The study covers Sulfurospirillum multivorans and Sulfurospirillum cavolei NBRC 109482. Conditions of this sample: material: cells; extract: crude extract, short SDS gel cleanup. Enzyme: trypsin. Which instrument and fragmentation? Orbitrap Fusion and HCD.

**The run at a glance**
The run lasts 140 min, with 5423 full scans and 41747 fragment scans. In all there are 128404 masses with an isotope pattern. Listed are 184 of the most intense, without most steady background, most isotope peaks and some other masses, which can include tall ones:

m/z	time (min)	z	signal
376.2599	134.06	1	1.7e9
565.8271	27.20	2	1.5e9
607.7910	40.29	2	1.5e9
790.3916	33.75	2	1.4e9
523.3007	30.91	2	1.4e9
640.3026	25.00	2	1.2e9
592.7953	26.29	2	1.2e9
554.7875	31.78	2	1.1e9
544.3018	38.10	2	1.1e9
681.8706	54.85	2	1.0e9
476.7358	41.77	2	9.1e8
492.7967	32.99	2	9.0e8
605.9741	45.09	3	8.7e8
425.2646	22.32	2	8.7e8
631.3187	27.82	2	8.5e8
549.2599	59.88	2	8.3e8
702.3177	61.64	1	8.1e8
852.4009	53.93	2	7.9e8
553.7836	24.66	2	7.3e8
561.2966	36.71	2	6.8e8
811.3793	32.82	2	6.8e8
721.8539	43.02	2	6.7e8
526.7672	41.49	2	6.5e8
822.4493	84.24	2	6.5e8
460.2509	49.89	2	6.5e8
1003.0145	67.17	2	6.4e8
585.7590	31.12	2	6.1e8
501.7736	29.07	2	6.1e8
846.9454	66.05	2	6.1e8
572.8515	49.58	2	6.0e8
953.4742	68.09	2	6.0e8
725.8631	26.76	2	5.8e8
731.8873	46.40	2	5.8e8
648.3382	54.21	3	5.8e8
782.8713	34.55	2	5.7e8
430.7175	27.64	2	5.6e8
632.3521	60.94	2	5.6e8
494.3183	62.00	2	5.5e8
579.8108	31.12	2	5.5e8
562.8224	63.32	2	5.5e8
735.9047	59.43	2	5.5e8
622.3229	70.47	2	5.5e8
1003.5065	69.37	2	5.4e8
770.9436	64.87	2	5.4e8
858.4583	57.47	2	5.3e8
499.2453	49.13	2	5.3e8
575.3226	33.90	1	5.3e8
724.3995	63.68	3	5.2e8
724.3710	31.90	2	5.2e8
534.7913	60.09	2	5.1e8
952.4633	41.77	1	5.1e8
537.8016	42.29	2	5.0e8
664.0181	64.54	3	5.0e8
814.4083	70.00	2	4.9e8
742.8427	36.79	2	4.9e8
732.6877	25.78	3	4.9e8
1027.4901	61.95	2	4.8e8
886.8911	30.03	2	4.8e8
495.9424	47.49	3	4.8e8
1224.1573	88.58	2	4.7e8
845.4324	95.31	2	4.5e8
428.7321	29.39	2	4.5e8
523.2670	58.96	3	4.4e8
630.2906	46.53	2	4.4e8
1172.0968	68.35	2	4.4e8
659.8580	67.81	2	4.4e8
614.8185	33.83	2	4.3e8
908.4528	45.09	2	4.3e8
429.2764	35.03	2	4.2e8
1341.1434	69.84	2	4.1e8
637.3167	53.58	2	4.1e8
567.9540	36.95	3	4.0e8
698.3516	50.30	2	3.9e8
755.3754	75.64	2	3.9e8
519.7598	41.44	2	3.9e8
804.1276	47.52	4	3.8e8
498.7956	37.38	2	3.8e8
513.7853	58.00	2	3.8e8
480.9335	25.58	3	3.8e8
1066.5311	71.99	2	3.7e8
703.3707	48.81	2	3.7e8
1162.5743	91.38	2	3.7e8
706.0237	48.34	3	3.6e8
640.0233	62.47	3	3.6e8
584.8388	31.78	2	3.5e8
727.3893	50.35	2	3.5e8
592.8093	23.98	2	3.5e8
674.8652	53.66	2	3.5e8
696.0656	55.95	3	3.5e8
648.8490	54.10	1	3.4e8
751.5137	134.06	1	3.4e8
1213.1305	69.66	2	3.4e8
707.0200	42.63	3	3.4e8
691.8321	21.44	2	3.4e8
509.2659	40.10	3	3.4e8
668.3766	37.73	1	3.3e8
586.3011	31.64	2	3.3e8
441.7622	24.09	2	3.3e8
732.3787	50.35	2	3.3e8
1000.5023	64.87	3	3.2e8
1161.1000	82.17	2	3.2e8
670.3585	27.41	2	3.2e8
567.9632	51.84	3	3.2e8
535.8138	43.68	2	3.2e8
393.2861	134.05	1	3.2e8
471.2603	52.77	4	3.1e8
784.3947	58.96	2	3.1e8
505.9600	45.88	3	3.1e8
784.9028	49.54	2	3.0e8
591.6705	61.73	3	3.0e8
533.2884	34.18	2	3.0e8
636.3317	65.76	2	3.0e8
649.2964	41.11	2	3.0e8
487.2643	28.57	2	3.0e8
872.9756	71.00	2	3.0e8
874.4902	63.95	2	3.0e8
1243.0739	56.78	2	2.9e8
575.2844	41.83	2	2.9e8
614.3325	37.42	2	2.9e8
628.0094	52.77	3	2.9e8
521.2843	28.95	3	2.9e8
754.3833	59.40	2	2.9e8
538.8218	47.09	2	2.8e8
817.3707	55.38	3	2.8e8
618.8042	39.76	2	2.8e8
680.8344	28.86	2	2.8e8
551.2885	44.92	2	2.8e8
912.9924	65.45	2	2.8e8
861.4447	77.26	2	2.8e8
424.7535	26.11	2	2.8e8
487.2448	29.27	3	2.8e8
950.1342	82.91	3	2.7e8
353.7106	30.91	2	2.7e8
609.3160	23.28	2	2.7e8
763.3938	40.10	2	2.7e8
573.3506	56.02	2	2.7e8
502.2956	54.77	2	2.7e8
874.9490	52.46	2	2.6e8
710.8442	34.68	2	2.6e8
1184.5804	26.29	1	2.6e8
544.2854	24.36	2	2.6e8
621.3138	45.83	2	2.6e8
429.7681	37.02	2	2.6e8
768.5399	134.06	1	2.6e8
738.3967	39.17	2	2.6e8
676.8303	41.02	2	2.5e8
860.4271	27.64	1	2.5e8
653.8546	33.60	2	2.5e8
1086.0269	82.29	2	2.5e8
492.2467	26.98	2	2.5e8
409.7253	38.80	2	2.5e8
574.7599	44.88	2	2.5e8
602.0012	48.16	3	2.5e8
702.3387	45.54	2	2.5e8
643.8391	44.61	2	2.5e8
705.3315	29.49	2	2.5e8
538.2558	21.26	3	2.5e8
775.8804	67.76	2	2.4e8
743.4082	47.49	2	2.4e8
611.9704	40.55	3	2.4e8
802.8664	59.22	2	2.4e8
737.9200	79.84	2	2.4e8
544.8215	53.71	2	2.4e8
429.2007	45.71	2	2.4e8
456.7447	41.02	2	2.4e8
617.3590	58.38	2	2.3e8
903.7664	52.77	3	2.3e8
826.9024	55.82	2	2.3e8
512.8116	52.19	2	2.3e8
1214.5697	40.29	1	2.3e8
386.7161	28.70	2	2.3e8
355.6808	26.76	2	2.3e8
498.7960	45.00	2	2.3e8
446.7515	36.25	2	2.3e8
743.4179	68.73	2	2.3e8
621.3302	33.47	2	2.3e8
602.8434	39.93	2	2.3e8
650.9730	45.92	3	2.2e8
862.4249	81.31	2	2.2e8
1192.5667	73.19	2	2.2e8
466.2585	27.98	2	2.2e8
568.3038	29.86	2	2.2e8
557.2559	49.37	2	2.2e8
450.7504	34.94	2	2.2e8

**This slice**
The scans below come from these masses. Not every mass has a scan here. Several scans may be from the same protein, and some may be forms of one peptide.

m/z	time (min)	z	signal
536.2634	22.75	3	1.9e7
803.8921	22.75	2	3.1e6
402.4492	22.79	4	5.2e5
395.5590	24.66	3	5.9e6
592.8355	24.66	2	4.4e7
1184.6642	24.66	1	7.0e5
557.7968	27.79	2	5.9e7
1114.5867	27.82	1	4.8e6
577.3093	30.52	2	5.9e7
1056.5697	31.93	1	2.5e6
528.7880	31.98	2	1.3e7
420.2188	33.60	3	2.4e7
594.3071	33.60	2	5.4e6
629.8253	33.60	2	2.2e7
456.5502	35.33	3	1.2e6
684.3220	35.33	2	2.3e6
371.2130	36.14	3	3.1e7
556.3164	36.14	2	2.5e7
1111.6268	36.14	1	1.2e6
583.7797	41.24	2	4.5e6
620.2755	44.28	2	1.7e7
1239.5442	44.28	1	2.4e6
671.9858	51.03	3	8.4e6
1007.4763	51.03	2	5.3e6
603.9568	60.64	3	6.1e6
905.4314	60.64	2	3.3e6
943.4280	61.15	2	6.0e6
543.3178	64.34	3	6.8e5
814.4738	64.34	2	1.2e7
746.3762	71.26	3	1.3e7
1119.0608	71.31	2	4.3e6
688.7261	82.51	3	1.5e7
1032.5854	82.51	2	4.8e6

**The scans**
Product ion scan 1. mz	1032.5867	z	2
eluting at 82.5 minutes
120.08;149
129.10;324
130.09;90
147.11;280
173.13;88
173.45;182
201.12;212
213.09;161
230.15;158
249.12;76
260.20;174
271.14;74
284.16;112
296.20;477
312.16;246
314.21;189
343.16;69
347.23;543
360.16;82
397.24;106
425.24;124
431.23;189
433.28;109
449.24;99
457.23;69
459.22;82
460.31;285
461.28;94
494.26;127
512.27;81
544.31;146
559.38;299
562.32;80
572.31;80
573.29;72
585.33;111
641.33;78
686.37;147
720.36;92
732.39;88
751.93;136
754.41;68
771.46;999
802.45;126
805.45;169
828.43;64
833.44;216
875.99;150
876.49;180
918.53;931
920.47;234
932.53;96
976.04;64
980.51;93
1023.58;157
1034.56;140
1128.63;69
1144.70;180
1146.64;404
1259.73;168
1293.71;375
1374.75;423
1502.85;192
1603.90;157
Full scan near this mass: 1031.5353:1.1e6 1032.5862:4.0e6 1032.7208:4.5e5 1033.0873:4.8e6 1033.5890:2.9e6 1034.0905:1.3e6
Plausible peptides:
  LSIFTKDDLIFPDVISIK: confident, 99%
Protein: Periplasmic thioredoxin domain-containing protein (SMUL_2918, A0AA86AP81)
Peak annotations: imm F at 120.08, y1-H2O at 129.10, y1-NH3 at 130.09, y1 at 147.11, a2 at 173.13, b2 at 201.12, PD internal at 213.09, TK internal at 230.15, FT internal at 249.12, y2 at 260.20, b3-H2O at 296.20, PDV internal at 312.16, b3 at 314.21, y3 at 347.23, FPD internal at 360.16, PDVI internal at 425.24, a4 at 433.28, SIFT internal at 449.24, DDLI internal at 457.23, FPDV internal at 459.22, y4 at 460.31, b4 at 461.28, PDVIS internal at 512.27, b5-H2O at 544.31, y5 at 559.38, b5 at 562.32, y13++ at 751.93, y7 at 771.46, y14++ at 802.45, b7 at 805.45, y15++ at 875.99, y15++ isotope at 876.49, y8 at 918.53, b8 at 920.47, y16++ at 932.53, y17++ at 976.04, p-H2O++ at 1023.58, b10-H2O at 1128.63, y10 at 1144.70, b10 at 1146.64, y11 at 1259.73, b11 at 1293.71, y12 at 1374.75, y13 at 1502.85, y14 at 1603.90

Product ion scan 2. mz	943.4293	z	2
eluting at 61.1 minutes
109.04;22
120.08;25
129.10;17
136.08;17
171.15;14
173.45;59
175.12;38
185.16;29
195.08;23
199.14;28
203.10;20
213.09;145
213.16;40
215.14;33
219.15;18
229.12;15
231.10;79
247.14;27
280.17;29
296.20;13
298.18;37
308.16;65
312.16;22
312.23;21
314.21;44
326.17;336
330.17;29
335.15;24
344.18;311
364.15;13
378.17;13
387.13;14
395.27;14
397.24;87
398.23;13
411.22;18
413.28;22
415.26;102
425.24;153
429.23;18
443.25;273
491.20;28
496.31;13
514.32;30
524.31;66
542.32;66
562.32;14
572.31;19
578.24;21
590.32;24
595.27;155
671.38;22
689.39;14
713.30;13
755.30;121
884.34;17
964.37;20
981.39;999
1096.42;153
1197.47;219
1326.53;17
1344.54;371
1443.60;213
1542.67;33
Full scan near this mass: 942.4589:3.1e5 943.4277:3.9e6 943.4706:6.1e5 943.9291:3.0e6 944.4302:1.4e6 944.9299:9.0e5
Plausible peptides:
  ETLVVFTDPEC[Carbamidomethyl]PYC[Carbamidomethyl]R: confident, 99%
Protein: Periplasmic thioredoxin domain-containing protein (SMUL_2918, A0AA86AP81)
Peak annotations: imm F at 120.08, imm Y at 136.08, VV-CO internal at 171.15, y1 at 175.12, LV-CO internal at 185.16, VV internal at 199.14, a2 at 203.10, b2-H2O at 213.09, LV internal at 213.16, TL internal at 215.14, VF-CO internal at 219.15, b2 at 231.10, VF internal at 247.14, TLV-H2O internal at 296.20, LVV internal at 312.23, TLV internal at 314.21, b3-H2O at 326.17, y2 at 335.15, b3 at 344.18, FTD internal at 364.15, PEC[Carbamidomethyl] internal at 387.13, TLVV internal at 413.28, a4 at 415.26, b4-H2O at 425.24, b4 at 443.25, y7++ at 491.20, a5 at 514.32, b5-H2O at 524.31, b5 at 542.32, y4-NH3 at 578.24, y4 at 595.27, b6-H2O at 671.38, b6 at 689.39, y11-H2O++ at 713.30, y5 at 755.30, y6 at 884.34, y7-NH3 at 964.37, y7 at 981.39, y8 at 1096.42, y9 at 1197.47, y10-H2O at 1326.53, y10 at 1344.54, y11 at 1443.60, y12 at 1542.67

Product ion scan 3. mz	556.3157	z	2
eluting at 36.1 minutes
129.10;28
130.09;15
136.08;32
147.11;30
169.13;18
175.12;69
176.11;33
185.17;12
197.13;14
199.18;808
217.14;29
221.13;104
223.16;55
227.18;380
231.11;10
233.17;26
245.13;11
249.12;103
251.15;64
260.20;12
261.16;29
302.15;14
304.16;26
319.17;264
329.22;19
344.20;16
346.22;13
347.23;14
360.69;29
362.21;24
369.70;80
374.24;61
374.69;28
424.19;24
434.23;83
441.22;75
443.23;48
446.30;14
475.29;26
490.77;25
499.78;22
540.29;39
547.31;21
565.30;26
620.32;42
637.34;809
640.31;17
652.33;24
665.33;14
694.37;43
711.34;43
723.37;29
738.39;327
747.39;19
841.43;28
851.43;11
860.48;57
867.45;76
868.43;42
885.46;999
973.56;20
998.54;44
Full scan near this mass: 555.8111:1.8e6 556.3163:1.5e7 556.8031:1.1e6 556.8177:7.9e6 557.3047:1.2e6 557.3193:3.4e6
Plausible peptides:
  LIFTPVHER: confident, 99%
Protein: Periplasmic thioredoxin domain-containing protein (SMUL_2918, A0AA86AP81)
Peak annotations: PV-CO internal at 169.13, y1 at 175.12, PV internal at 197.13, a2 at 199.18, FT-CO internal at 221.13, b2 at 227.18, FT-H2O internal at 231.11, IF-CO internal at 233.17, FT internal at 249.12, IF internal at 261.16, y2 at 304.16, y5++ at 319.17, IFT-H2O internal at 344.20, y6-H2O++ at 360.69, IFT internal at 362.21, y6++ at 369.70, b3 at 374.24, y3-NH3 at 424.19, y7-H2O++ at 434.23, y3 at 441.22, y7++ at 443.23, b4 at 475.29, y8-H2O++ at 490.77, y8++ at 499.78, y4 at 540.29, p-H2O++ at 547.31, y5-NH3 at 620.32, y5 at 637.34, y6 at 738.39, y7-H2O at 867.45, y7-NH3 at 868.43, y7 at 885.46, y8 at 998.54

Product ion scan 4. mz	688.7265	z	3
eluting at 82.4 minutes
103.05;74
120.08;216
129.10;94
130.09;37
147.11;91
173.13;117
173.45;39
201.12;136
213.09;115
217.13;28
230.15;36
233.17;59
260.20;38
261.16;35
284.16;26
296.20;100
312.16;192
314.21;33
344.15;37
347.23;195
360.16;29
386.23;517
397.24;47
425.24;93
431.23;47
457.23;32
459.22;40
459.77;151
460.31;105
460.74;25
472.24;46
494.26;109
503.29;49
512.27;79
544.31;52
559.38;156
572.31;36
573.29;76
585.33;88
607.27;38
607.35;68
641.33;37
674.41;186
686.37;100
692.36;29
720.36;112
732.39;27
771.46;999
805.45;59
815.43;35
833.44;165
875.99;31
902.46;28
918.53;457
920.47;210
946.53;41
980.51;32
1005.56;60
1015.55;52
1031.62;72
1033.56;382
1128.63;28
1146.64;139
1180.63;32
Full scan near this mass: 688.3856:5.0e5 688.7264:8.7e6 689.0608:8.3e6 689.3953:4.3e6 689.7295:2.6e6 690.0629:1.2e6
The same neutral mass as scan 1, in a different charge state and at about the same time. Recurring here: that scan's y1, y2, y3, y4, y5, y7, y8 and y15++.
Plausible peptides:
  LSIFTKDDLIFPDVISIK: confident, 99%
Protein: Periplasmic thioredoxin domain-containing protein (SMUL_2918, A0AA86AP81)
Peak annotations: imm F at 120.08, y1-H2O at 129.10, y1-NH3 at 130.09, y1 at 147.11, a2 at 173.13, b2 at 201.12, PD internal at 213.09, TK internal at 230.15, IF-CO internal at 233.17, y2 at 260.20, IF internal at 261.16, b3-H2O at 296.20, PDV internal at 312.16, b3 at 314.21, DDL internal at 344.15, y3 at 347.23, FPD internal at 360.16, y7++ at 386.23, PDVI internal at 425.24, DDLI internal at 457.23, FPDV internal at 459.22, y8++ at 459.77, y4 at 460.31, b8++ at 460.74, KDDL internal at 472.24, PDVIS internal at 512.27, b5-H2O at 544.31, y5 at 559.38, y6 at 674.41, y7 at 771.46, b7 at 805.45, y15++ at 875.99, b8-H2O at 902.46, y8 at 918.53, b8 at 920.47, a9 at 1005.56, b9-H2O at 1015.55, y9 at 1031.62, b9 at 1033.56, b10-H2O at 1128.63, b10 at 1146.64

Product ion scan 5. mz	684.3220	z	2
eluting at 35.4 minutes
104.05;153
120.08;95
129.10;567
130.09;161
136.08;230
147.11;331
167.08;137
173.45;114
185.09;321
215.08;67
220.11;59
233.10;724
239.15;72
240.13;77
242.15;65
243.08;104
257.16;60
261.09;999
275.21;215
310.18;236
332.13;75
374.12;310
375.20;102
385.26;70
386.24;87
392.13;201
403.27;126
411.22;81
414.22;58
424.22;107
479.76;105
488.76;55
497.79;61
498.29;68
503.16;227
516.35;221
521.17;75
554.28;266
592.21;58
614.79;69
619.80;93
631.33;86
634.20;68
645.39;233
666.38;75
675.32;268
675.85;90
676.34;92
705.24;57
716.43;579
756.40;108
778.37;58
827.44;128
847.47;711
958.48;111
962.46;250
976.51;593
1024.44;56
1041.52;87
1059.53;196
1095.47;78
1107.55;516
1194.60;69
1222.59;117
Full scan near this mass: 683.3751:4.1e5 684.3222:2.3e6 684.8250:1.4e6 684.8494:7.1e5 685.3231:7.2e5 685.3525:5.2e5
Plausible peptides:
  EMMEMAELQKK: confident, 99%
Protein: Periplasmic thioredoxin domain-containing protein (SMUL_2918, A0AA86AP81)
Peak annotations: imm M at 104.05, y1-H2O at 129.10, y1-NH3 at 130.09, y1 at 147.11, a2 at 233.10, LQ internal at 242.15, b2-H2O at 243.08, QK internal at 257.16, b2 at 261.09, y2 at 275.21, EMA internal at 332.13, b3-H2O at 374.12, y3-H2O at 385.26, y3-NH3 at 386.24, b3 at 392.13, y3 at 403.27, y8-H2O++ at 479.76, y8++ at 488.76, b4-H2O at 503.16, y4 at 516.35, b4 at 521.17, y9++ at 554.28, y10++ at 619.80, b5-H2O at 634.20, y5 at 645.39, p-H2O++ at 675.32, b6-H2O at 705.24, y6 at 716.43, y7 at 847.47, y8 at 976.51, y9 at 1107.55

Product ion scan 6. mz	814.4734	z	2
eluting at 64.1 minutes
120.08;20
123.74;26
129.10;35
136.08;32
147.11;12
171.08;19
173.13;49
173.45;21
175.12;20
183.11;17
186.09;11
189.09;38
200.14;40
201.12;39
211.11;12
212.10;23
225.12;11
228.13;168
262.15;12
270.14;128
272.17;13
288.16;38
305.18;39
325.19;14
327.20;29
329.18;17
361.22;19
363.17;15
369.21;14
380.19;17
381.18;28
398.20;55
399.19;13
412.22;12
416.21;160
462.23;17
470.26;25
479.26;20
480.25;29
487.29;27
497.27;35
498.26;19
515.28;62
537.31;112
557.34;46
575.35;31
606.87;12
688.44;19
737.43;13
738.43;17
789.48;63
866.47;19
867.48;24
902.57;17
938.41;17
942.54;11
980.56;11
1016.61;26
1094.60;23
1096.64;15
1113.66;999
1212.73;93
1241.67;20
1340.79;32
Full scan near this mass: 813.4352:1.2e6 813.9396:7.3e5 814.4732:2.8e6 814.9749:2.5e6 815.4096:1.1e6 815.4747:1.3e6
Plausible peptides:
  STVQVPNITITIVSR: confident, 99%
Protein: Periplasmic thioredoxin domain-containing protein (SMUL_2918, A0AA86AP81)
Peak annotations: b2-H2O at 171.08, TV-CO internal at 173.13, y1 at 175.12, TV-H2O internal at 183.11, b2 at 189.09, VQ-CO internal at 200.14, TV internal at 201.12, PN internal at 212.10, VQ internal at 228.13, y2 at 262.15, b3-H2O at 270.14, b3 at 288.16, QVP internal at 325.19, VQV internal at 327.20, TVQ internal at 329.18, y3 at 361.22, b4-H2O at 398.20, b4-NH3 at 399.19, b4 at 416.21, a5 at 487.29, b5-H2O at 497.27, b5-NH3 at 498.26, b5 at 515.28, y10++ at 557.34, y5 at 575.35, y11++ at 606.87, y6 at 688.44, y7 at 789.48, y8 at 902.57, y9 at 1016.61, y10-NH3 at 1096.64, y10 at 1113.66, y11 at 1212.73, y12 at 1340.79

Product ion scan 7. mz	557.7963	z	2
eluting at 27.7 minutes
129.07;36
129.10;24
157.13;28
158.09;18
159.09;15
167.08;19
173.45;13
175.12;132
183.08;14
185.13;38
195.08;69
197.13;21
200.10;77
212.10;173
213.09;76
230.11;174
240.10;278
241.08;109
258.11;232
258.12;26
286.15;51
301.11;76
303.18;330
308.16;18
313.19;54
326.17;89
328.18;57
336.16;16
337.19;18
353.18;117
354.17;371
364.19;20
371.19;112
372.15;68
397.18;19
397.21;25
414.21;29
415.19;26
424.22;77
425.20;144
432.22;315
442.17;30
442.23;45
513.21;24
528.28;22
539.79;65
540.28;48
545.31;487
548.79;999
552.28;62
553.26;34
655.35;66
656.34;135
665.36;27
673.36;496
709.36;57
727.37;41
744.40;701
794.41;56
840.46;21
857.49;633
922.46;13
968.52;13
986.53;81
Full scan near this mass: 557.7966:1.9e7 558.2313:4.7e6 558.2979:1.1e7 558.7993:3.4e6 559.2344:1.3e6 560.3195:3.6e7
Plausible peptides:
  QELAQIEQR: confident, 99%
Protein: Periplasmic thioredoxin domain-containing protein (SMUL_2918, A0AA86AP81)
Peak annotations: LA-CO internal at 157.13, y1-NH3 at 158.09, y1 at 175.12, LA internal at 185.13, AQ internal at 200.10, a2 at 230.11, b2-H2O at 240.10, b2-NH3 at 241.08, b2 at 258.11, y2-NH3 at 286.15, y2 at 303.18, LAQ internal at 313.19, y5-H2O++ at 328.18, y5++ at 337.19, b3-H2O at 353.18, b3-NH3 at 354.17, y6-NH3++ at 364.19, b3 at 371.19, y3-H2O at 414.21, y3-NH3 at 415.19, b4-H2O at 424.22, b4-NH3 at 425.20, y3 at 432.22, b4 at 442.23, y4-NH3 at 528.28, y4 at 545.31, p-H2O++ at 548.79, b5-H2O at 552.28, b5-NH3 at 553.26, y5-H2O at 655.35, y5-NH3 at 656.34, b6-H2O at 665.36, y5 at 673.36, y6-NH3 at 727.37, y6 at 744.40, b7-H2O at 794.41, y7-NH3 at 840.46, y7 at 857.49, b8-H2O at 922.46, y8-H2O at 968.52, y8 at 986.53

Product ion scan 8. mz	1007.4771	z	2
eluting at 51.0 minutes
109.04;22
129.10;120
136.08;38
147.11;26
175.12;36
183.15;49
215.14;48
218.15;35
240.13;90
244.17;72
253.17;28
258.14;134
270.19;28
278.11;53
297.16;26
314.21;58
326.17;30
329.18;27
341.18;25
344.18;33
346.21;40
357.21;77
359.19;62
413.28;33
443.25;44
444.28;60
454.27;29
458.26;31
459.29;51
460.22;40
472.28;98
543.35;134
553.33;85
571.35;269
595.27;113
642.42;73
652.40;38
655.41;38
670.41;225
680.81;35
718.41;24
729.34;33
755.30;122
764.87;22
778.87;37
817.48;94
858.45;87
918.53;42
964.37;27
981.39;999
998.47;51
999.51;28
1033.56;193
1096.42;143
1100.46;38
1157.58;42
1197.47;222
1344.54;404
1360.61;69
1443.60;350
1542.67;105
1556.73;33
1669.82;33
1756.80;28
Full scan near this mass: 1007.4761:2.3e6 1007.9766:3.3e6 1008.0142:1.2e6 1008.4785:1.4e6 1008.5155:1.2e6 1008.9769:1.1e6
Relative to scan 2, the neutral mass is about 128.10 Da heavier. The peaks in common include that scan's y4, y5, y7, y8, y9, y10, y11 and y12. Shifted by that mass: that scan's b2 to 359.19 (b3 here), b3 to 472.28 (b4 here), b4 to 571.35 (b5 here), b5 to 670.41 (b6 here), b6 to 817.48 (b7 here).
Plausible peptides:
  KETLVVFTDPEC[Carbamidomethyl]PYC[Carbamidomethyl]R: confident, 99%
Protein: Periplasmic thioredoxin domain-containing protein (SMUL_2918, A0AA86AP81)
Peak annotations: imm Y at 136.08, y1 at 175.12, TL internal at 215.14, b2-H2O at 240.13, b2 at 258.14, TLV internal at 314.21, ETL-H2O internal at 326.17, b3-H2O at 341.18, ETL internal at 344.18, b3 at 359.19, TLVV internal at 413.28, ETLV internal at 443.25, a4 at 444.28, b4-H2O at 454.27, b4 at 472.28, a5 at 543.35, b5-H2O at 553.33, b5 at 571.35, y4 at 595.27, a6 at 642.42, b6-H2O at 652.40, b6 at 670.41, y5 at 755.30, b7 at 817.48, b8 at 918.53, y7-NH3 at 964.37, y7 at 981.39, p-H2O++ at 998.47, b9 at 1033.56, y8 at 1096.42, y9 at 1197.47, y10 at 1344.54, y11 at 1443.60, y12 at 1542.67, y14 at 1756.80

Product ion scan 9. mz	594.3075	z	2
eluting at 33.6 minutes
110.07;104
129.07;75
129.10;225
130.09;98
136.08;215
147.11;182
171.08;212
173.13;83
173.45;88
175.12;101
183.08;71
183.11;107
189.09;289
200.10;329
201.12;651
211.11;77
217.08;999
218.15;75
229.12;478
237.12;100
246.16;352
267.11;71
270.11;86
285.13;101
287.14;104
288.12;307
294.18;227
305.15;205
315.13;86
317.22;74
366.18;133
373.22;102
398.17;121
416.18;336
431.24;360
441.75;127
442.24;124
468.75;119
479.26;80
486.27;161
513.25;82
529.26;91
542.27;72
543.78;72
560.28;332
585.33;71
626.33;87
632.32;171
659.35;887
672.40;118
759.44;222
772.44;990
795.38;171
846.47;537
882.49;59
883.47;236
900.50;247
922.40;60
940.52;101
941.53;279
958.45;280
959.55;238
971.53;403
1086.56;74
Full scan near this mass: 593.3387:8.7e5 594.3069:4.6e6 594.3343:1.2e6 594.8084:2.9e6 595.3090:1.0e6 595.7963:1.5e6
Plausible peptides:
  TDAQIVEHFK: confident, 99%
Protein: Periplasmic thioredoxin domain-containing protein (SMUL_2918, A0AA86AP81)
Peak annotations: imm H at 110.07, y1-H2O at 129.10, y1-NH3 at 130.09, y1 at 147.11, a2 at 189.09, AQ internal at 200.10, VE-CO internal at 201.12, VE-H2O internal at 211.11, b2 at 217.08, VE internal at 229.12, EH internal at 267.11, b3-H2O at 270.11, HF internal at 285.13, b3 at 288.12, y2 at 294.18, DAQ internal at 315.13, VEH internal at 366.18, b4-H2O at 398.17, b4 at 416.18, y3 at 431.24, y7-H2O++ at 441.75, y7-NH3++ at 442.24, IVEH internal at 479.26, y8++ at 486.27, VEHF internal at 513.25, b5 at 529.26, y4-H2O at 542.27, y9++ at 543.78, y4 at 560.28, y5 at 659.35, y6 at 772.44, y7-H2O at 882.49, y7-NH3 at 883.47, y7 at 900.50, y8 at 971.53, y9 at 1086.56

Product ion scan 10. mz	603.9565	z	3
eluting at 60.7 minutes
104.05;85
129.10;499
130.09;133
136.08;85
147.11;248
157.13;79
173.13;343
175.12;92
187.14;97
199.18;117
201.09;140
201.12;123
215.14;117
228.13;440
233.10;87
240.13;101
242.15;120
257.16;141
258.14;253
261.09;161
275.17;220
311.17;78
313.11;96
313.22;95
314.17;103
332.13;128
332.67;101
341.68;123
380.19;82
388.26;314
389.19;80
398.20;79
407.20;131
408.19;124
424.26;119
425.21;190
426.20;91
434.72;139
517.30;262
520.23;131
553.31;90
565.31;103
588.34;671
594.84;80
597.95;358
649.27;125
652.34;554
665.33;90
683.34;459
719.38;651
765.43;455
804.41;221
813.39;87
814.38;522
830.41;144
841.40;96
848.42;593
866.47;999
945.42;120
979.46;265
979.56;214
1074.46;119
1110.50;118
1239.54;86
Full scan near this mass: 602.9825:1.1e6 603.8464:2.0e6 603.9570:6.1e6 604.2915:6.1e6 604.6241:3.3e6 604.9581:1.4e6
Plausible peptides:
  QGGSIKEMMEMAELQK: confident, 99%
Protein: Periplasmic thioredoxin domain-containing protein (SMUL_2918, A0AA86AP81)
Peak annotations: imm M at 104.05, y1-H2O at 129.10, y1-NH3 at 130.09, y1 at 147.11, SI-CO internal at 173.13, AE internal at 201.09, SI internal at 201.12, EM-CO internal at 233.10, LQ internal at 242.15, y2-H2O at 257.16, y2-NH3 at 258.14, EM internal at 261.09, y2 at 275.17, b4-NH3 at 313.11, AEL internal at 314.17, EMA internal at 332.13, b7-H2O++ at 341.68, y3 at 388.26, KEM internal at 389.19, b8-H2O++ at 407.20, b5-H2O at 425.21, b5-NH3 at 426.20, y4 at 517.30, KEMM internal at 520.23, b6-H2O at 553.31, y5 at 588.34, p-H2O+++ at 597.95, b7-NH3 at 683.34, y6 at 719.38, b8-H2O at 813.39, b8-NH3 at 814.38, y7-H2O at 830.41, y15++ at 841.40, y7 at 848.42, b9-NH3 at 945.42, y8 at 979.46, b10-NH3 at 1074.46, y9 at 1110.50, y10 at 1239.54

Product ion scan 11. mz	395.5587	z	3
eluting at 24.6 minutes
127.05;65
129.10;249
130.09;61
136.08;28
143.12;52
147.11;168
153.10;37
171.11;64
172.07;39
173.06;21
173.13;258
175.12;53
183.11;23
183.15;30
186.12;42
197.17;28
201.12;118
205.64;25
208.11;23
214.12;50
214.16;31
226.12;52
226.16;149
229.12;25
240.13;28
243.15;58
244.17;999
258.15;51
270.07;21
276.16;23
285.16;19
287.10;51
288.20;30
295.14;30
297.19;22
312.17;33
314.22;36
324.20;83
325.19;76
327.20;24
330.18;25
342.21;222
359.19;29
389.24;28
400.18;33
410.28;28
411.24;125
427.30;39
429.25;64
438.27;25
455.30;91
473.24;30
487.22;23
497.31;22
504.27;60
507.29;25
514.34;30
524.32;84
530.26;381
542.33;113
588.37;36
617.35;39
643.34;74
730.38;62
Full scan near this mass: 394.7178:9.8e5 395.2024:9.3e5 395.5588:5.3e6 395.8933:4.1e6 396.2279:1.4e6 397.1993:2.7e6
Plausible peptides:
  KNVISLGNDPK: confident, 99%
Protein: Periplasmic thioredoxin domain-containing protein (SMUL_2918, A0AA86AP81)
Peak annotations: y1-H2O at 129.10, y1-NH3 at 130.09, LG-CO internal at 143.12, y1 at 147.11, LG internal at 171.11, GN internal at 172.07, IS-CO internal at 173.13, IS-H2O internal at 183.11, NV-CO internal at 186.12, IS internal at 201.12, NV internal at 214.12, b2-NH3 at 226.12, y2-H2O at 226.16, SLG-H2O internal at 240.13, b2 at 243.15, y2 at 244.17, SLG internal at 258.15, LGN internal at 285.16, GND internal at 287.10, a3 at 314.22, b3-H2O at 324.20, b3-NH3 at 325.19, NVI internal at 327.20, b3 at 342.21, y3 at 359.19, LGND internal at 400.18, a4 at 427.30, b4-NH3 at 438.27, b4 at 455.30, y4 at 473.24, a5 at 514.34, b5-H2O at 524.32, y5 at 530.26, b5 at 542.33, y6 at 643.34, y7 at 730.38

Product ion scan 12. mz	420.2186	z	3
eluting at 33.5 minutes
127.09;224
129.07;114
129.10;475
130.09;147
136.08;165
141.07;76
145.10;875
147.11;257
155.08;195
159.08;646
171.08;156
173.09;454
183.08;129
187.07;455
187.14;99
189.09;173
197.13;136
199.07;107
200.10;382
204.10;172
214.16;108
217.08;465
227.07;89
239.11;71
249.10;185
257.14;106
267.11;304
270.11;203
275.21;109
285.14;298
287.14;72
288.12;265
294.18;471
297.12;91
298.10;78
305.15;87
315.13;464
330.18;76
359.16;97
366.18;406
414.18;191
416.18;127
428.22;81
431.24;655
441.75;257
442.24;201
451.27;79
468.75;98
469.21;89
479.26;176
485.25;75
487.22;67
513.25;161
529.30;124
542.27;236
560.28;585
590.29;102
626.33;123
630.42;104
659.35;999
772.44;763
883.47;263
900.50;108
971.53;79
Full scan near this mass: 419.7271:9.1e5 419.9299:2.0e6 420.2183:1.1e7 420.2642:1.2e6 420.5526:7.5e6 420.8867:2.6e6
Relative to scan 9, this peptide measures about 71.03 Da heavier. The two peak together, so the shorter may have broken off the longer in the ion source. The peaks in common include scan 9's y1, y2, y3, y4, y5, y6, y7 and y8. Shifted by that mass: that scan's b2 to 288.12 (b3 here), b3 to 359.16 (b4 here), b4 to 487.22 (b5 here).
Plausible peptides:
  ATDAQIVEHFK: confident, 99%
Protein: Periplasmic thioredoxin domain-containing protein (SMUL_2918, A0AA86AP81)
Peak annotations: y1-H2O at 129.10, y1-NH3 at 130.09, a2 at 145.10, y1 at 147.11, b2-H2O at 155.08, DA-CO internal at 159.08, b2 at 173.09, DA internal at 187.07, TD-CO internal at 189.09, TD-H2O internal at 199.07, AQ internal at 200.10, TD internal at 217.08, EH-CO internal at 239.11, EH-H2O internal at 249.10, HF-CO internal at 257.14, EH internal at 267.11, b3-H2O at 270.11, HF internal at 285.14, b3 at 288.12, y2 at 294.18, DAQ internal at 315.13, y5++ at 330.18, b4 at 359.16, VEH internal at 366.18, EHF internal at 414.18, TDAQ internal at 416.18, DAQI internal at 428.22, y3 at 431.24, y7-H2O++ at 441.75, y7-NH3++ at 442.24, b5-H2O at 469.21, IVEH internal at 479.26, b5 at 487.22, VEHF internal at 513.25, y4-H2O at 542.27, y4 at 560.28, y5 at 659.35, y6 at 772.44, y7-NH3 at 883.47, y7 at 900.50, y8 at 971.53

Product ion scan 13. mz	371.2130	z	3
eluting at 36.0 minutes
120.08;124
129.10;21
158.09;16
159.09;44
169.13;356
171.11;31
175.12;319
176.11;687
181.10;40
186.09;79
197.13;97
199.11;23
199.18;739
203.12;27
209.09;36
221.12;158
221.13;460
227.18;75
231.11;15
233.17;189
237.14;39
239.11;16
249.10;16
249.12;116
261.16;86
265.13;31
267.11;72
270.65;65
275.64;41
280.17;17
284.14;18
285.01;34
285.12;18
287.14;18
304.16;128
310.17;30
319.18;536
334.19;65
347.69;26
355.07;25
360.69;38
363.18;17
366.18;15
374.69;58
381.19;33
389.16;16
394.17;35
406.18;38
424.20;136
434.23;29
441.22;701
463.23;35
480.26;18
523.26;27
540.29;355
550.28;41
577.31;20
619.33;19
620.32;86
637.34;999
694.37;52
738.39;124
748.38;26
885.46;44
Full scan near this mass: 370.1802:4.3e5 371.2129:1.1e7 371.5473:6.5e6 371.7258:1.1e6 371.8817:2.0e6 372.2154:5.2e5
The same neutral mass as scan 3, in a different charge state and at about the same time. Recurring here: that scan's y1, y2, y3, y4, y5, y5++, y6 and y7.
Plausible peptides:
  LIFTPVHER: confident, 99%
Protein: Periplasmic thioredoxin domain-containing protein (SMUL_2918, A0AA86AP81)
Peak annotations: imm F at 120.08, y1-NH3 at 158.09, PV-CO internal at 169.13, TP-CO internal at 171.11, y1 at 175.12, TP-H2O internal at 181.10, PV internal at 197.13, TP internal at 199.11, a2 at 199.18, y3++ at 221.12, FT-CO internal at 221.13, b2 at 227.18, FT-H2O internal at 231.11, IF-CO internal at 233.17, VH internal at 237.14, HE-CO internal at 239.11, HE-H2O internal at 249.10, FT internal at 249.12, IF internal at 261.16, HE internal at 267.11, y4++ at 270.65, y2-NH3 at 287.14, y2 at 304.16, y5-H2O++ at 310.17, y5++ at 319.18, PVH internal at 334.19, y6-H2O++ at 360.69, VHE internal at 366.18, y3-NH3 at 424.20, y7-H2O++ at 434.23, y3 at 441.22, PVHE internal at 463.23, y4-NH3 at 523.26, y4 at 540.29, y5-H2O at 619.33, y5-NH3 at 620.32, y5 at 637.34, y6 at 738.39, y7 at 885.46

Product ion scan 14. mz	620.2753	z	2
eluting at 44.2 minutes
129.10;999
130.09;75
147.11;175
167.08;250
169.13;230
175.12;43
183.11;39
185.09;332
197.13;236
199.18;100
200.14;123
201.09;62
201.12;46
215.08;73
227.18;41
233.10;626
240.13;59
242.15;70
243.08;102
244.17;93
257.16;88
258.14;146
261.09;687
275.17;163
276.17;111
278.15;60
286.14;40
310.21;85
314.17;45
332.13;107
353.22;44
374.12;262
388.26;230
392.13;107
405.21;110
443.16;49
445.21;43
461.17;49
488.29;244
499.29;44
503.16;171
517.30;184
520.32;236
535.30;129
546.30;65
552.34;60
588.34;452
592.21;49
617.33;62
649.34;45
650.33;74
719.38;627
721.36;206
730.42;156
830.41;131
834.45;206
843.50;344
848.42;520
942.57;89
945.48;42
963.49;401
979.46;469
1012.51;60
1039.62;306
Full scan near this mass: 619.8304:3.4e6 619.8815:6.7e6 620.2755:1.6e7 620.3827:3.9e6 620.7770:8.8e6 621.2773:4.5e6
Against scan 5, the neutral mass is about 128.09 Da lighter. Shared peaks include that scan's b2, b3 and y1. Moved by the same mass: scan 5's y3 to 275.17 (y2 here), y4 to 388.26 (y3 here), y5 to 517.30 (y4 here), y6 to 588.34 (y5 here), y7 to 719.38 (y6 here).
Plausible peptides:
  EMMEMAELQK: confident, 99%
Protein: Periplasmic thioredoxin domain-containing protein (SMUL_2918, A0AA86AP81)
Peak annotations: y1-H2O at 129.10, y1-NH3 at 130.09, y1 at 147.11, AE internal at 201.09, a2 at 233.10, LQ internal at 242.15, b2-H2O at 243.08, y2-H2O at 257.16, y2-NH3 at 258.14, b2 at 261.09, y2 at 275.17, AEL internal at 314.17, EMA internal at 332.13, b3-H2O at 374.12, y3 at 388.26, b3 at 392.13, MAEL internal at 445.21, EMAE internal at 461.17, y4-H2O at 499.29, b4-H2O at 503.16, y4 at 517.30, y5 at 588.34, y6 at 719.38, y7-H2O at 830.41, y7 at 848.42, y8 at 979.46
Looks chimeric with: FKELADFVNR/2 at m/z 619.83, with y1 at 175.12, b2 at 276.17, b3 at 405.21, y4 at 535.30, y5 at 650.33, y6 at 721.36, y7 at 834.45, y8 at 963.49

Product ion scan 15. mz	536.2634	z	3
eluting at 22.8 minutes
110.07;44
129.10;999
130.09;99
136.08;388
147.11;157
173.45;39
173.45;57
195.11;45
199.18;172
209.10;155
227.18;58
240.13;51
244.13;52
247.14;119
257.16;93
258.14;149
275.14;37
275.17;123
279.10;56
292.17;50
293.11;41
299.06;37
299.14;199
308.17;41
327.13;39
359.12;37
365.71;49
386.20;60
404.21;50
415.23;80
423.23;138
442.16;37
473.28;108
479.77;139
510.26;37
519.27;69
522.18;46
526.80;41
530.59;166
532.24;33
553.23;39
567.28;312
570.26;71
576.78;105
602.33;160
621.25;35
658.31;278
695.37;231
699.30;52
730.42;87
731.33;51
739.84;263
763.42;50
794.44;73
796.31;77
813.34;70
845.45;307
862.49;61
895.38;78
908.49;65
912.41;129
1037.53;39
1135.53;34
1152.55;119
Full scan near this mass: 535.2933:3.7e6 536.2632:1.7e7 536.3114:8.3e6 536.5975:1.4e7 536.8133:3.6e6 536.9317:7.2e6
Plausible peptides:
  KYYDENVKYEQK: confident, 99%
Protein: Periplasmic thioredoxin domain-containing protein (SMUL_2918, A0AA86AP81)
Peak annotations: y1-H2O at 129.10, y1-NH3 at 130.09, imm Y at 136.08, y1 at 147.11, y2-H2O at 257.16, y2-NH3 at 258.14, b2-NH3 at 275.14, y2 at 275.17, YD internal at 279.10, b2 at 292.17, YE internal at 293.11, YY-CO internal at 299.14, YY internal at 327.13, DEN internal at 359.12, y3-H2O at 386.20, y3 at 404.21, YYD internal at 442.16, y8-H2O++ at 510.26, y8++ at 519.27, YDEN internal at 522.18, p-NH3+++ at 530.59, b4-NH3 at 553.23, y4 at 567.28, b4 at 570.26, y9++ at 576.78, y10++ at 658.31, y5 at 695.37, b5 at 699.30, y11-NH3++ at 731.33, y11++ at 739.84, y6 at 794.44, b6-NH3 at 796.31, b6 at 813.34, b7-NH3 at 895.38, y7 at 908.49, b7 at 912.41, y8 at 1037.53, y9-NH3 at 1135.53, y9 at 1152.55
Looks chimeric with: LLDKEAVQR/2 at m/z 536.31, with b2 at 227.18, y4 at 473.28, y5 at 602.33, y6 at 730.42, y7 at 845.45

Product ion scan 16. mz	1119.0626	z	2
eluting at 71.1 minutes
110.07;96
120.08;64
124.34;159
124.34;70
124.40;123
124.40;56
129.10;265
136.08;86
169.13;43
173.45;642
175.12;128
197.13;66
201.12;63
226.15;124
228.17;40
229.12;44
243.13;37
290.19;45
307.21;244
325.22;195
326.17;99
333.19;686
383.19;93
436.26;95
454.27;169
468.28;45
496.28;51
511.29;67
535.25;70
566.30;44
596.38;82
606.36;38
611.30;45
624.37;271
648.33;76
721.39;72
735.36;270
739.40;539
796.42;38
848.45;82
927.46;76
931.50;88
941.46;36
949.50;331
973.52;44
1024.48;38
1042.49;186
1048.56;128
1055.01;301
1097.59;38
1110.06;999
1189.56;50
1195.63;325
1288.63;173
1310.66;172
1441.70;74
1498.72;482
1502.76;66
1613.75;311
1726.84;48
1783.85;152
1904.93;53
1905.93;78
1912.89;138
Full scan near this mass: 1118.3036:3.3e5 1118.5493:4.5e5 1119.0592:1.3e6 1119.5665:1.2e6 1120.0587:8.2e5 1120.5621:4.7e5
Plausible peptides:
  KPVEGIDGMDFVTLSLSDGTR: confident, 99%
Protein: Periplasmic thioredoxin domain-containing protein (SMUL_2918, A0AA86AP81)
Peak annotations: imm F at 120.08, PV-CO internal at 169.13, y1 at 175.12, PV internal at 197.13, VT internal at 201.12, b2 at 226.15, VE internal at 229.12, b3-H2O at 307.21, b3 at 325.22, PVE internal at 326.17, y3 at 333.19, PVEG internal at 383.19, b4-H2O at 436.26, b4 at 454.27, PVEGI internal at 496.28, b5 at 511.29, y5 at 535.25, a6 at 596.38, b6-H2O at 606.36, PVEGID internal at 611.30, b6 at 624.37, y6 at 648.33, b7-H2O at 721.39, y7 at 735.36, b7 at 739.40, b8 at 796.42, y8 at 848.45, b9 at 927.46, y9 at 949.50, b10-H2O at 1024.48, b10 at 1042.49, y10 at 1048.56, y20++ at 1055.01, p-H2O++ at 1110.06, b11 at 1189.56, y11 at 1195.63, b12 at 1288.63, y12 at 1310.66, y13 at 1441.70, y14 at 1498.72, b14 at 1502.76, y15 at 1613.75, y16 at 1726.84, y17 at 1783.85, b18 at 1904.93, b18 isotope at 1905.93, y18 at 1912.89

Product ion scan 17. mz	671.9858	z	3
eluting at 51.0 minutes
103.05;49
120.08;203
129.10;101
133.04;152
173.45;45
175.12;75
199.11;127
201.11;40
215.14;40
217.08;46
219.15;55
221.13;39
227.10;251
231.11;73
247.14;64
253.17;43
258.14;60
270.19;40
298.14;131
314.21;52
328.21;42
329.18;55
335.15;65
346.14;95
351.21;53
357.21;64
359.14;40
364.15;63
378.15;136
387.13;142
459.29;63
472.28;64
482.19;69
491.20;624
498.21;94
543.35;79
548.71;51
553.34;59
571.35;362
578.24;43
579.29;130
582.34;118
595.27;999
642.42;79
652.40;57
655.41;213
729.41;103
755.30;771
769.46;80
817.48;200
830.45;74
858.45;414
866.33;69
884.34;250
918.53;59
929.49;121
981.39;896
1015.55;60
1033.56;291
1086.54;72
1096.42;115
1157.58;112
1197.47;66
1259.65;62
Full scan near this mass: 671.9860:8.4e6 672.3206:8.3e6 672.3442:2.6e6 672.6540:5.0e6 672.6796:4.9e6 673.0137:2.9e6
Same neutral mass as scan 8, at another charge and at about the same time. Recurring here: that scan's b8, b9, y1, y4, y5, y7, y8 and y9.
Plausible peptides:
  KETLVVFTDPEC[Carbamidomethyl]PYC[Carbamidomethyl]R: confident, 99%
Protein: Periplasmic thioredoxin domain-containing protein (SMUL_2918, A0AA86AP81)
Peak annotations: imm F at 120.08, imm C(cam) at 133.04, y1 at 175.12, PE-CO internal at 199.11, TL internal at 215.14, TD internal at 217.08, VF-CO internal at 219.15, PE internal at 227.10, VF internal at 247.14, b2 at 258.14, y4++ at 298.14, TLV internal at 314.21, y2 at 335.15, FTD-H2O internal at 346.14, FTD internal at 364.15, y5++ at 378.15, PEC[Carbamidomethyl] internal at 387.13, b4 at 472.28, y7-H2O++ at 482.19, y7++ at 491.20, y3 at 498.21, a5 at 543.35, y8++ at 548.71, b5-H2O at 553.34, b5 at 571.35, y4-NH3 at 578.24, y4 at 595.27, b6-H2O at 652.40, y5 at 755.30, b7 at 817.48, y6-H2O at 866.33, y6 at 884.34, b8 at 918.53, y7 at 981.39, b9-H2O at 1015.55, b9 at 1033.56, y8 at 1096.42, y9 at 1197.47, b11 at 1259.65

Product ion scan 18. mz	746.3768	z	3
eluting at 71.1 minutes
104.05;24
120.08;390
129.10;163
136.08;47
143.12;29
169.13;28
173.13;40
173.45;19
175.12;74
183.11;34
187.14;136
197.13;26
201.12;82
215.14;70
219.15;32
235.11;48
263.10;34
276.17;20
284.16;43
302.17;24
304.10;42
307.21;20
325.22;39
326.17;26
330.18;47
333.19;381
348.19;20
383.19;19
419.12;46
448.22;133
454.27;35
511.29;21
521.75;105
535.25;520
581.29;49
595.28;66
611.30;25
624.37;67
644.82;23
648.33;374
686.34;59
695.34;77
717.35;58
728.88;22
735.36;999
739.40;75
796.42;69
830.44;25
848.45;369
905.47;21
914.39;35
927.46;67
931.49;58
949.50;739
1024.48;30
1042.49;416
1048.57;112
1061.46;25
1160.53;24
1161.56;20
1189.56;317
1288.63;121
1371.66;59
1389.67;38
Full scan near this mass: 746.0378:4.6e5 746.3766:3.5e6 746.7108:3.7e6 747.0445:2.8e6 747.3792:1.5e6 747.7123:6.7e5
Same neutral mass as scan 16, at another charge and at about the same time. The peaks in common include scan 16's y1, y3, y5, y6, y7, y8, y9 and y10.
Plausible peptides:
  KPVEGIDGMDFVTLSLSDGTR: confident, 99%
Protein: Periplasmic thioredoxin domain-containing protein (SMUL_2918, A0AA86AP81)
Peak annotations: imm M at 104.05, imm F at 120.08, PV-CO internal at 169.13, VT-CO internal at 173.13, y1 at 175.12, VT-H2O internal at 183.11, TL-CO internal at 187.14, PV internal at 197.13, VT internal at 201.12, TL internal at 215.14, DF-CO internal at 235.11, DF internal at 263.10, y2 at 276.17, TLS-H2O internal at 284.16, TLS internal at 302.17, DGM internal at 304.10, b3-H2O at 307.21, b3 at 325.22, PVE internal at 326.17, FVT-H2O internal at 330.18, y3 at 333.19, FVT internal at 348.19, PVEG internal at 383.19, DGMD internal at 419.12, y4 at 448.22, b4 at 454.27, b5 at 511.29, b10++ at 521.75, y5 at 535.25, b11++ at 595.28, PVEGID internal at 611.30, b6 at 624.37, b12++ at 644.82, y6 at 648.33, b13-H2O++ at 686.34, b13++ at 695.34, y7-H2O at 717.35, y7 at 735.36, b7 at 739.40, b8 at 796.42, y8-H2O at 830.44, y8 at 848.45, b9 at 927.46, y9-H2O at 931.49, y9 at 949.50, b10-H2O at 1024.48, b10 at 1042.49, y10 at 1048.57, a11 at 1161.56, b11 at 1189.56, b12 at 1288.63, b13-H2O at 1371.66, b13 at 1389.67

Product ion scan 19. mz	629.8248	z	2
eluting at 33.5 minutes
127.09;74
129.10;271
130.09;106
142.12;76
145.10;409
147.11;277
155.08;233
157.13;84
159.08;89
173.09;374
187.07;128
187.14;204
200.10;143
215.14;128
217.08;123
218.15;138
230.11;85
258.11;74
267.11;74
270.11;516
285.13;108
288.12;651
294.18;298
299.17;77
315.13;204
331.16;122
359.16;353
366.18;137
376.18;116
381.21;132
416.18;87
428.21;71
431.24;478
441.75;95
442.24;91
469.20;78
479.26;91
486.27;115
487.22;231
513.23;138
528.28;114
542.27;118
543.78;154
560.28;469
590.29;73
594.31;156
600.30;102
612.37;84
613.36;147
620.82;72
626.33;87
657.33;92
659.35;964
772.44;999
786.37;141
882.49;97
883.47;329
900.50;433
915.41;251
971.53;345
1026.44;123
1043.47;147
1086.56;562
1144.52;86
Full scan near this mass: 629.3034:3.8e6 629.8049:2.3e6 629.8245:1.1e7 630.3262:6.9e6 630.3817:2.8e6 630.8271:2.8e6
Same neutral mass as scan 12, at another charge and at about the same time. Recurring here: scan 12's y1, y2, y3, y4, y5, y6, y7 and y8.
Plausible peptides:
  ATDAQIVEHFK: confident, 99%
Protein: Periplasmic thioredoxin domain-containing protein (SMUL_2918, A0AA86AP81)
Peak annotations: y1-H2O at 129.10, y1-NH3 at 130.09, a2 at 145.10, y1 at 147.11, b2-H2O at 155.08, DA-CO internal at 159.08, b2 at 173.09, DA internal at 187.07, AQ internal at 200.10, TD internal at 217.08, EH internal at 267.11, b3-H2O at 270.11, HF internal at 285.13, b3 at 288.12, y2 at 294.18, DAQ internal at 315.13, a4 at 331.16, b4 at 359.16, VEH internal at 366.18, TDAQ internal at 416.18, DAQI internal at 428.21, y3 at 431.24, y7-H2O++ at 441.75, y7-NH3++ at 442.24, b5-H2O at 469.20, IVEH internal at 479.26, y8++ at 486.27, b5 at 487.22, y4-H2O at 542.27, y9++ at 543.78, y4 at 560.28, y10++ at 594.31, b6 at 600.30, p-H2O++ at 620.82, y5 at 659.35, y6 at 772.44, y7-H2O at 882.49, y7-NH3 at 883.47, y7 at 900.50, y8 at 971.53, y9 at 1086.56

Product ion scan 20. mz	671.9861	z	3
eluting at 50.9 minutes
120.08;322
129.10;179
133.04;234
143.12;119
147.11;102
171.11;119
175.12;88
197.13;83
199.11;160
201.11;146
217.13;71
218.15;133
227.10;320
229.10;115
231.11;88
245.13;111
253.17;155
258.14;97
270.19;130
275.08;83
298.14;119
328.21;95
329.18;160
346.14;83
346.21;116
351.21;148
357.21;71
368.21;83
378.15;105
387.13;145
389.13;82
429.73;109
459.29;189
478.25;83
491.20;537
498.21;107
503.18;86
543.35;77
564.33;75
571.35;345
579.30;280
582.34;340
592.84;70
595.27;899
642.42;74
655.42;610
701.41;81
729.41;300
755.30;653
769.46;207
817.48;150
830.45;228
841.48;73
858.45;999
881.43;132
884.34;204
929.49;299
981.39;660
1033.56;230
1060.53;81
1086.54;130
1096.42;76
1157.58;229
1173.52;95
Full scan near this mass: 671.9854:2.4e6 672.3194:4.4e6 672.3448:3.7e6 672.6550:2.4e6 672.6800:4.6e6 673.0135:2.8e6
Same precursor as scan 17 and at about the same time. Recurring here: scan 17's y4, y4++, y5, y5++, y6, y7, y7++ and y8.
Plausible peptides:
  KETLVVFTDPEC[Carbamidomethyl]PYC[Carbamidomethyl]R: confident, 99%
Protein: Periplasmic thioredoxin domain-containing protein (SMUL_2918, A0AA86AP81)
Peak annotations: imm F at 120.08, imm C(cam) at 133.04, y1 at 175.12, b2 at 258.14, y4++ at 298.14, y5++ at 378.15, PEC[Carbamidomethyl] internal at 387.13, y7++ at 491.20, y3 at 498.21, a5 at 543.35, b5 at 571.35, y4 at 595.27, y5 at 755.30, b7 at 817.48, y6 at 884.34, y7 at 981.39, b9 at 1033.56, y8 at 1096.42

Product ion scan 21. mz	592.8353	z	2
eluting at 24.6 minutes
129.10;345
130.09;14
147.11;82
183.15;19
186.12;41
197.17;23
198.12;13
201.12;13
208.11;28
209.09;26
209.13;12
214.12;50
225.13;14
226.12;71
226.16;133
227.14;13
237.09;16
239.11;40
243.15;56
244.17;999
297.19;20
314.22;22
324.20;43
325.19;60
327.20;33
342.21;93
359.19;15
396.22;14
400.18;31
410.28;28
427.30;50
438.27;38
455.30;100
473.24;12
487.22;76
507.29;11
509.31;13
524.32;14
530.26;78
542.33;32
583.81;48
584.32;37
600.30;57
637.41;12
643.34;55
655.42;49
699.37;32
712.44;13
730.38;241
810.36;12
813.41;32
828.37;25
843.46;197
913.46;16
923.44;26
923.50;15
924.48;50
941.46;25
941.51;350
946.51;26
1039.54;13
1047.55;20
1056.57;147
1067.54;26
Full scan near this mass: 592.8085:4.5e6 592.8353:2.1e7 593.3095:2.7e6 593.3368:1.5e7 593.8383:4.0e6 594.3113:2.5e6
The same neutral mass as scan 11, in a different charge state and at about the same time. Recurring here: scan 11's b5, y1, y2, y3, y4, y5, y6 and y7.
Plausible peptides:
  KNVISLGNDPK: confident, 99%
Protein: Periplasmic thioredoxin domain-containing protein (SMUL_2918, A0AA86AP81)
Peak annotations: y1-H2O at 129.10, y1-NH3 at 130.09, y1 at 147.11, NV-CO internal at 186.12, IS internal at 201.12, NV internal at 214.12, b2-H2O at 225.13, b2-NH3 at 226.12, y2-H2O at 226.16, y2-NH3 at 227.14, b2 at 243.15, y2 at 244.17, a3 at 314.22, b3-H2O at 324.20, b3-NH3 at 325.19, NVI internal at 327.20, b3 at 342.21, y3 at 359.19, LGND internal at 400.18, a4 at 427.30, b4-NH3 at 438.27, b4 at 455.30, y4 at 473.24, b5-H2O at 524.32, y5 at 530.26, b5 at 542.33, p-NH3++ at 584.32, b6-H2O at 637.41, y6 at 643.34, b6 at 655.42, b7 at 712.44, y7 at 730.38, y8 at 843.46, b9-H2O at 923.50, b9-NH3 at 924.48, b9 at 941.51, y10-NH3 at 1039.54, y10 at 1056.57
Looks chimeric with: HTTLTGC[Carbamidomethyl]GIPK/2 at m/z 592.81, with b2 at 239.11, b8 at 828.37, b9 at 941.46, y9 at 946.51, y10 at 1047.55

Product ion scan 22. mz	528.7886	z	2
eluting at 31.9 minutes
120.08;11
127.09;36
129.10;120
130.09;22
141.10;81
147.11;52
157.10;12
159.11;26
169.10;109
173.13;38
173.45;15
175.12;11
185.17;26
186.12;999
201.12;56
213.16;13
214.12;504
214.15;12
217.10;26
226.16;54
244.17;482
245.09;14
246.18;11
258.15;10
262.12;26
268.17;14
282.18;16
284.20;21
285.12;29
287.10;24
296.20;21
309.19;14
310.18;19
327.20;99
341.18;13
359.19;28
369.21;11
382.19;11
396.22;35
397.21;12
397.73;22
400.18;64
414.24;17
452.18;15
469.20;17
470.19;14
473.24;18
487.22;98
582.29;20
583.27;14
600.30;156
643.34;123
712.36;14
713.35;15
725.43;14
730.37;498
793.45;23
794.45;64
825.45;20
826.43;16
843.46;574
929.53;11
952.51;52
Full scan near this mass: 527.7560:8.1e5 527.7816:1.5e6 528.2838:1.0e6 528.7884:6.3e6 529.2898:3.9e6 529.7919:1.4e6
Compared with scan 11, the neutral mass is about 128.09 Da lighter. The peaks in common include that scan's y1, y2, y3, y4, y6 and y7. Shifted by that mass: that scan's b3 to 214.12 (b2 here), b4 to 327.20 (b3 here), b5 to 414.24 (b4 here).
Plausible peptides:
  NVISLGNDPK: confident, 99%
Protein: Periplasmic thioredoxin domain-containing protein (SMUL_2918, A0AA86AP81)
Peak annotations: y1-H2O at 129.10, y1-NH3 at 130.09, y1 at 147.11, IS-CO internal at 173.13, VI-CO internal at 185.17, a2 at 186.12, IS internal at 201.12, VI internal at 213.16, b2 at 214.12, y2-H2O at 226.16, y2 at 244.17, SLG internal at 258.15, GND internal at 287.10, b3-H2O at 309.19, b3-NH3 at 310.18, b3 at 327.20, y3-H2O at 341.18, y3 at 359.19, b4-H2O at 396.22, b4-NH3 at 397.21, LGND internal at 400.18, b4 at 414.24, y4 at 473.24, y6 at 643.34, y7-H2O at 712.36, y7-NH3 at 713.35, y7 at 730.37, y8-H2O at 825.45, y8-NH3 at 826.43, y8 at 843.46

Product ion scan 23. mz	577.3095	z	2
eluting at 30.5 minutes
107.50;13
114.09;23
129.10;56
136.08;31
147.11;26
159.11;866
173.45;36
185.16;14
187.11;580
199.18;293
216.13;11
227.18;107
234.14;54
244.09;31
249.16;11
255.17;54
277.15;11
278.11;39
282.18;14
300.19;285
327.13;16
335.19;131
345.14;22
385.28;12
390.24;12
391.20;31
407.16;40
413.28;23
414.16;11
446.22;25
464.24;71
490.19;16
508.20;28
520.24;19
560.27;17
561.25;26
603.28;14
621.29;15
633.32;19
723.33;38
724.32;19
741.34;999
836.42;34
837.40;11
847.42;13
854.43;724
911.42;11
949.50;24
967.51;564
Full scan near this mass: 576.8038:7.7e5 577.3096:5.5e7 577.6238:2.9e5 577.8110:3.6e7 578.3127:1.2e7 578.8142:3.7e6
Plausible peptides:
  SVIIYNETSK: likely, 80%
  SVLIYNETSK: unlikely, 15%
The sequence fits with Ile and with Leu.
Protein: Periplasmic thioredoxin domain-containing protein (SMUL_2918, A0AA86AP81)
Peak annotations, taking the likeliest candidate: y1-H2O at 129.10, imm Y at 136.08, y1 at 147.11, a2 at 159.11, b2 at 187.11, II-CO internal at 199.18, y2-H2O at 216.13, II internal at 227.18, y2 at 234.14, NE internal at 244.09, IY-CO internal at 249.16, IY internal at 277.15, YN internal at 278.11, b3-H2O at 282.18, b3 at 300.19, NET-H2O internal at 327.13, y3 at 335.19, NET internal at 345.14, a4 at 385.28, IIY internal at 390.24, IYN internal at 391.20, YNE internal at 407.16, b4 at 413.28, y4-H2O at 446.22, y4 at 464.24, YNET internal at 508.20, IYNE internal at 520.24, y5-H2O at 560.27, y5-NH3 at 561.25, y6-H2O at 723.33, y6-NH3 at 724.32, y6 at 741.34, y7-H2O at 836.42, y7-NH3 at 837.40, y7 at 854.43, y8-H2O at 949.50, y8 at 967.51

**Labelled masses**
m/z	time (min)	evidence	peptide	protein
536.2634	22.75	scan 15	KYYDENVKYEQK	Periplasmic thioredoxin domain-containing protein (A0AA86AP81)
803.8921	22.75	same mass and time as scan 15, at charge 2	KYYDENVKYEQK	Periplasmic thioredoxin domain-containing protein (A0AA86AP81)
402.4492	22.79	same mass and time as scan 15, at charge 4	KYYDENVKYEQK	Periplasmic thioredoxin domain-containing protein (A0AA86AP81)
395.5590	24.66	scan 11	KNVISLGNDPK	Periplasmic thioredoxin domain-containing protein (A0AA86AP81)
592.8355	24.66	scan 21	KNVISLGNDPK	Periplasmic thioredoxin domain-containing protein (A0AA86AP81)
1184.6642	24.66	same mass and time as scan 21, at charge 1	KNVISLGNDPK	Periplasmic thioredoxin domain-containing protein (A0AA86AP81)
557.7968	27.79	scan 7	QELAQIEQR	Periplasmic thioredoxin domain-containing protein (A0AA86AP81)
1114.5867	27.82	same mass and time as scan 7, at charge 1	QELAQIEQR	Periplasmic thioredoxin domain-containing protein (A0AA86AP81)
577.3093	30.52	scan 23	SVIIYNETSK (I or L uncertain)	Periplasmic thioredoxin domain-containing protein (A0AA86AP81)
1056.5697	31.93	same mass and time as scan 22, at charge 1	NVISLGNDPK	Periplasmic thioredoxin domain-containing protein (A0AA86AP81)
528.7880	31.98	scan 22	NVISLGNDPK	Periplasmic thioredoxin domain-containing protein (A0AA86AP81)
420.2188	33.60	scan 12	ATDAQIVEHFK	Periplasmic thioredoxin domain-containing protein (A0AA86AP81)
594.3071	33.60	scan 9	TDAQIVEHFK	Periplasmic thioredoxin domain-containing protein (A0AA86AP81)
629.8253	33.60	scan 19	ATDAQIVEHFK	Periplasmic thioredoxin domain-containing protein (A0AA86AP81)
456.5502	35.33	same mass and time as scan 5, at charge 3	EMMEMAELQKK	Periplasmic thioredoxin domain-containing protein (A0AA86AP81)
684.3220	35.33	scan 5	EMMEMAELQKK	Periplasmic thioredoxin domain-containing protein (A0AA86AP81)
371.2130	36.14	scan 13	LIFTPVHER	Periplasmic thioredoxin domain-containing protein (A0AA86AP81)
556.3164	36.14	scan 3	LIFTPVHER	Periplasmic thioredoxin domain-containing protein (A0AA86AP81)
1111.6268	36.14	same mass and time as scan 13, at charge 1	LIFTPVHER	Periplasmic thioredoxin domain-containing protein (A0AA86AP81)
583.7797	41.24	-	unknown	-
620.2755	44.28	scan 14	EMMEMAELQK	Periplasmic thioredoxin domain-containing protein (A0AA86AP81)
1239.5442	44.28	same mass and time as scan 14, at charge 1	EMMEMAELQK	Periplasmic thioredoxin domain-containing protein (A0AA86AP81)
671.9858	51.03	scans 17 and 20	KETLVVFTDPEC[Carbamidomethyl]PYC[Carbamidomethyl]R	Periplasmic thioredoxin domain-containing protein (A0AA86AP81)
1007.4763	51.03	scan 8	KETLVVFTDPEC[Carbamidomethyl]PYC[Carbamidomethyl]R	Periplasmic thioredoxin domain-containing protein (A0AA86AP81)
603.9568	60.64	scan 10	QGGSIKEMMEMAELQK	Periplasmic thioredoxin domain-containing protein (A0AA86AP81)
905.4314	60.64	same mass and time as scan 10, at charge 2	QGGSIKEMMEMAELQK	Periplasmic thioredoxin domain-containing protein (A0AA86AP81)
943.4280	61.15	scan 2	ETLVVFTDPEC[Carbamidomethyl]PYC[Carbamidomethyl]R	Periplasmic thioredoxin domain-containing protein (A0AA86AP81)
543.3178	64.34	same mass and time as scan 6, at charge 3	STVQVPNITITIVSR	Periplasmic thioredoxin domain-containing protein (A0AA86AP81)
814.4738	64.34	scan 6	STVQVPNITITIVSR	Periplasmic thioredoxin domain-containing protein (A0AA86AP81)
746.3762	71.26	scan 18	KPVEGIDGMDFVTLSLSDGTR	Periplasmic thioredoxin domain-containing protein (A0AA86AP81)
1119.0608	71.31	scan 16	KPVEGIDGMDFVTLSLSDGTR	Periplasmic thioredoxin domain-containing protein (A0AA86AP81)
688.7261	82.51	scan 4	LSIFTKDDLIFPDVISIK	Periplasmic thioredoxin domain-containing protein (A0AA86AP81)
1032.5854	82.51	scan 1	LSIFTKDDLIFPDVISIK	Periplasmic thioredoxin domain-containing protein (A0AA86AP81)

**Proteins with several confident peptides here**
- Scans 1, 2, 3, 4, 5, 6, 7, 8, 9, 10, 11, 12, 13, 14, 15, 16, 17, 18, 19, 20, 21, 22 and 23: 16 peptides of Periplasmic thioredoxin domain-containing protein (SMUL_2918, A0AA86AP81). These scans cover residues 19-65, 69-103, 114-149, 157-165, 171-180 and 193-204 of its 239 residues.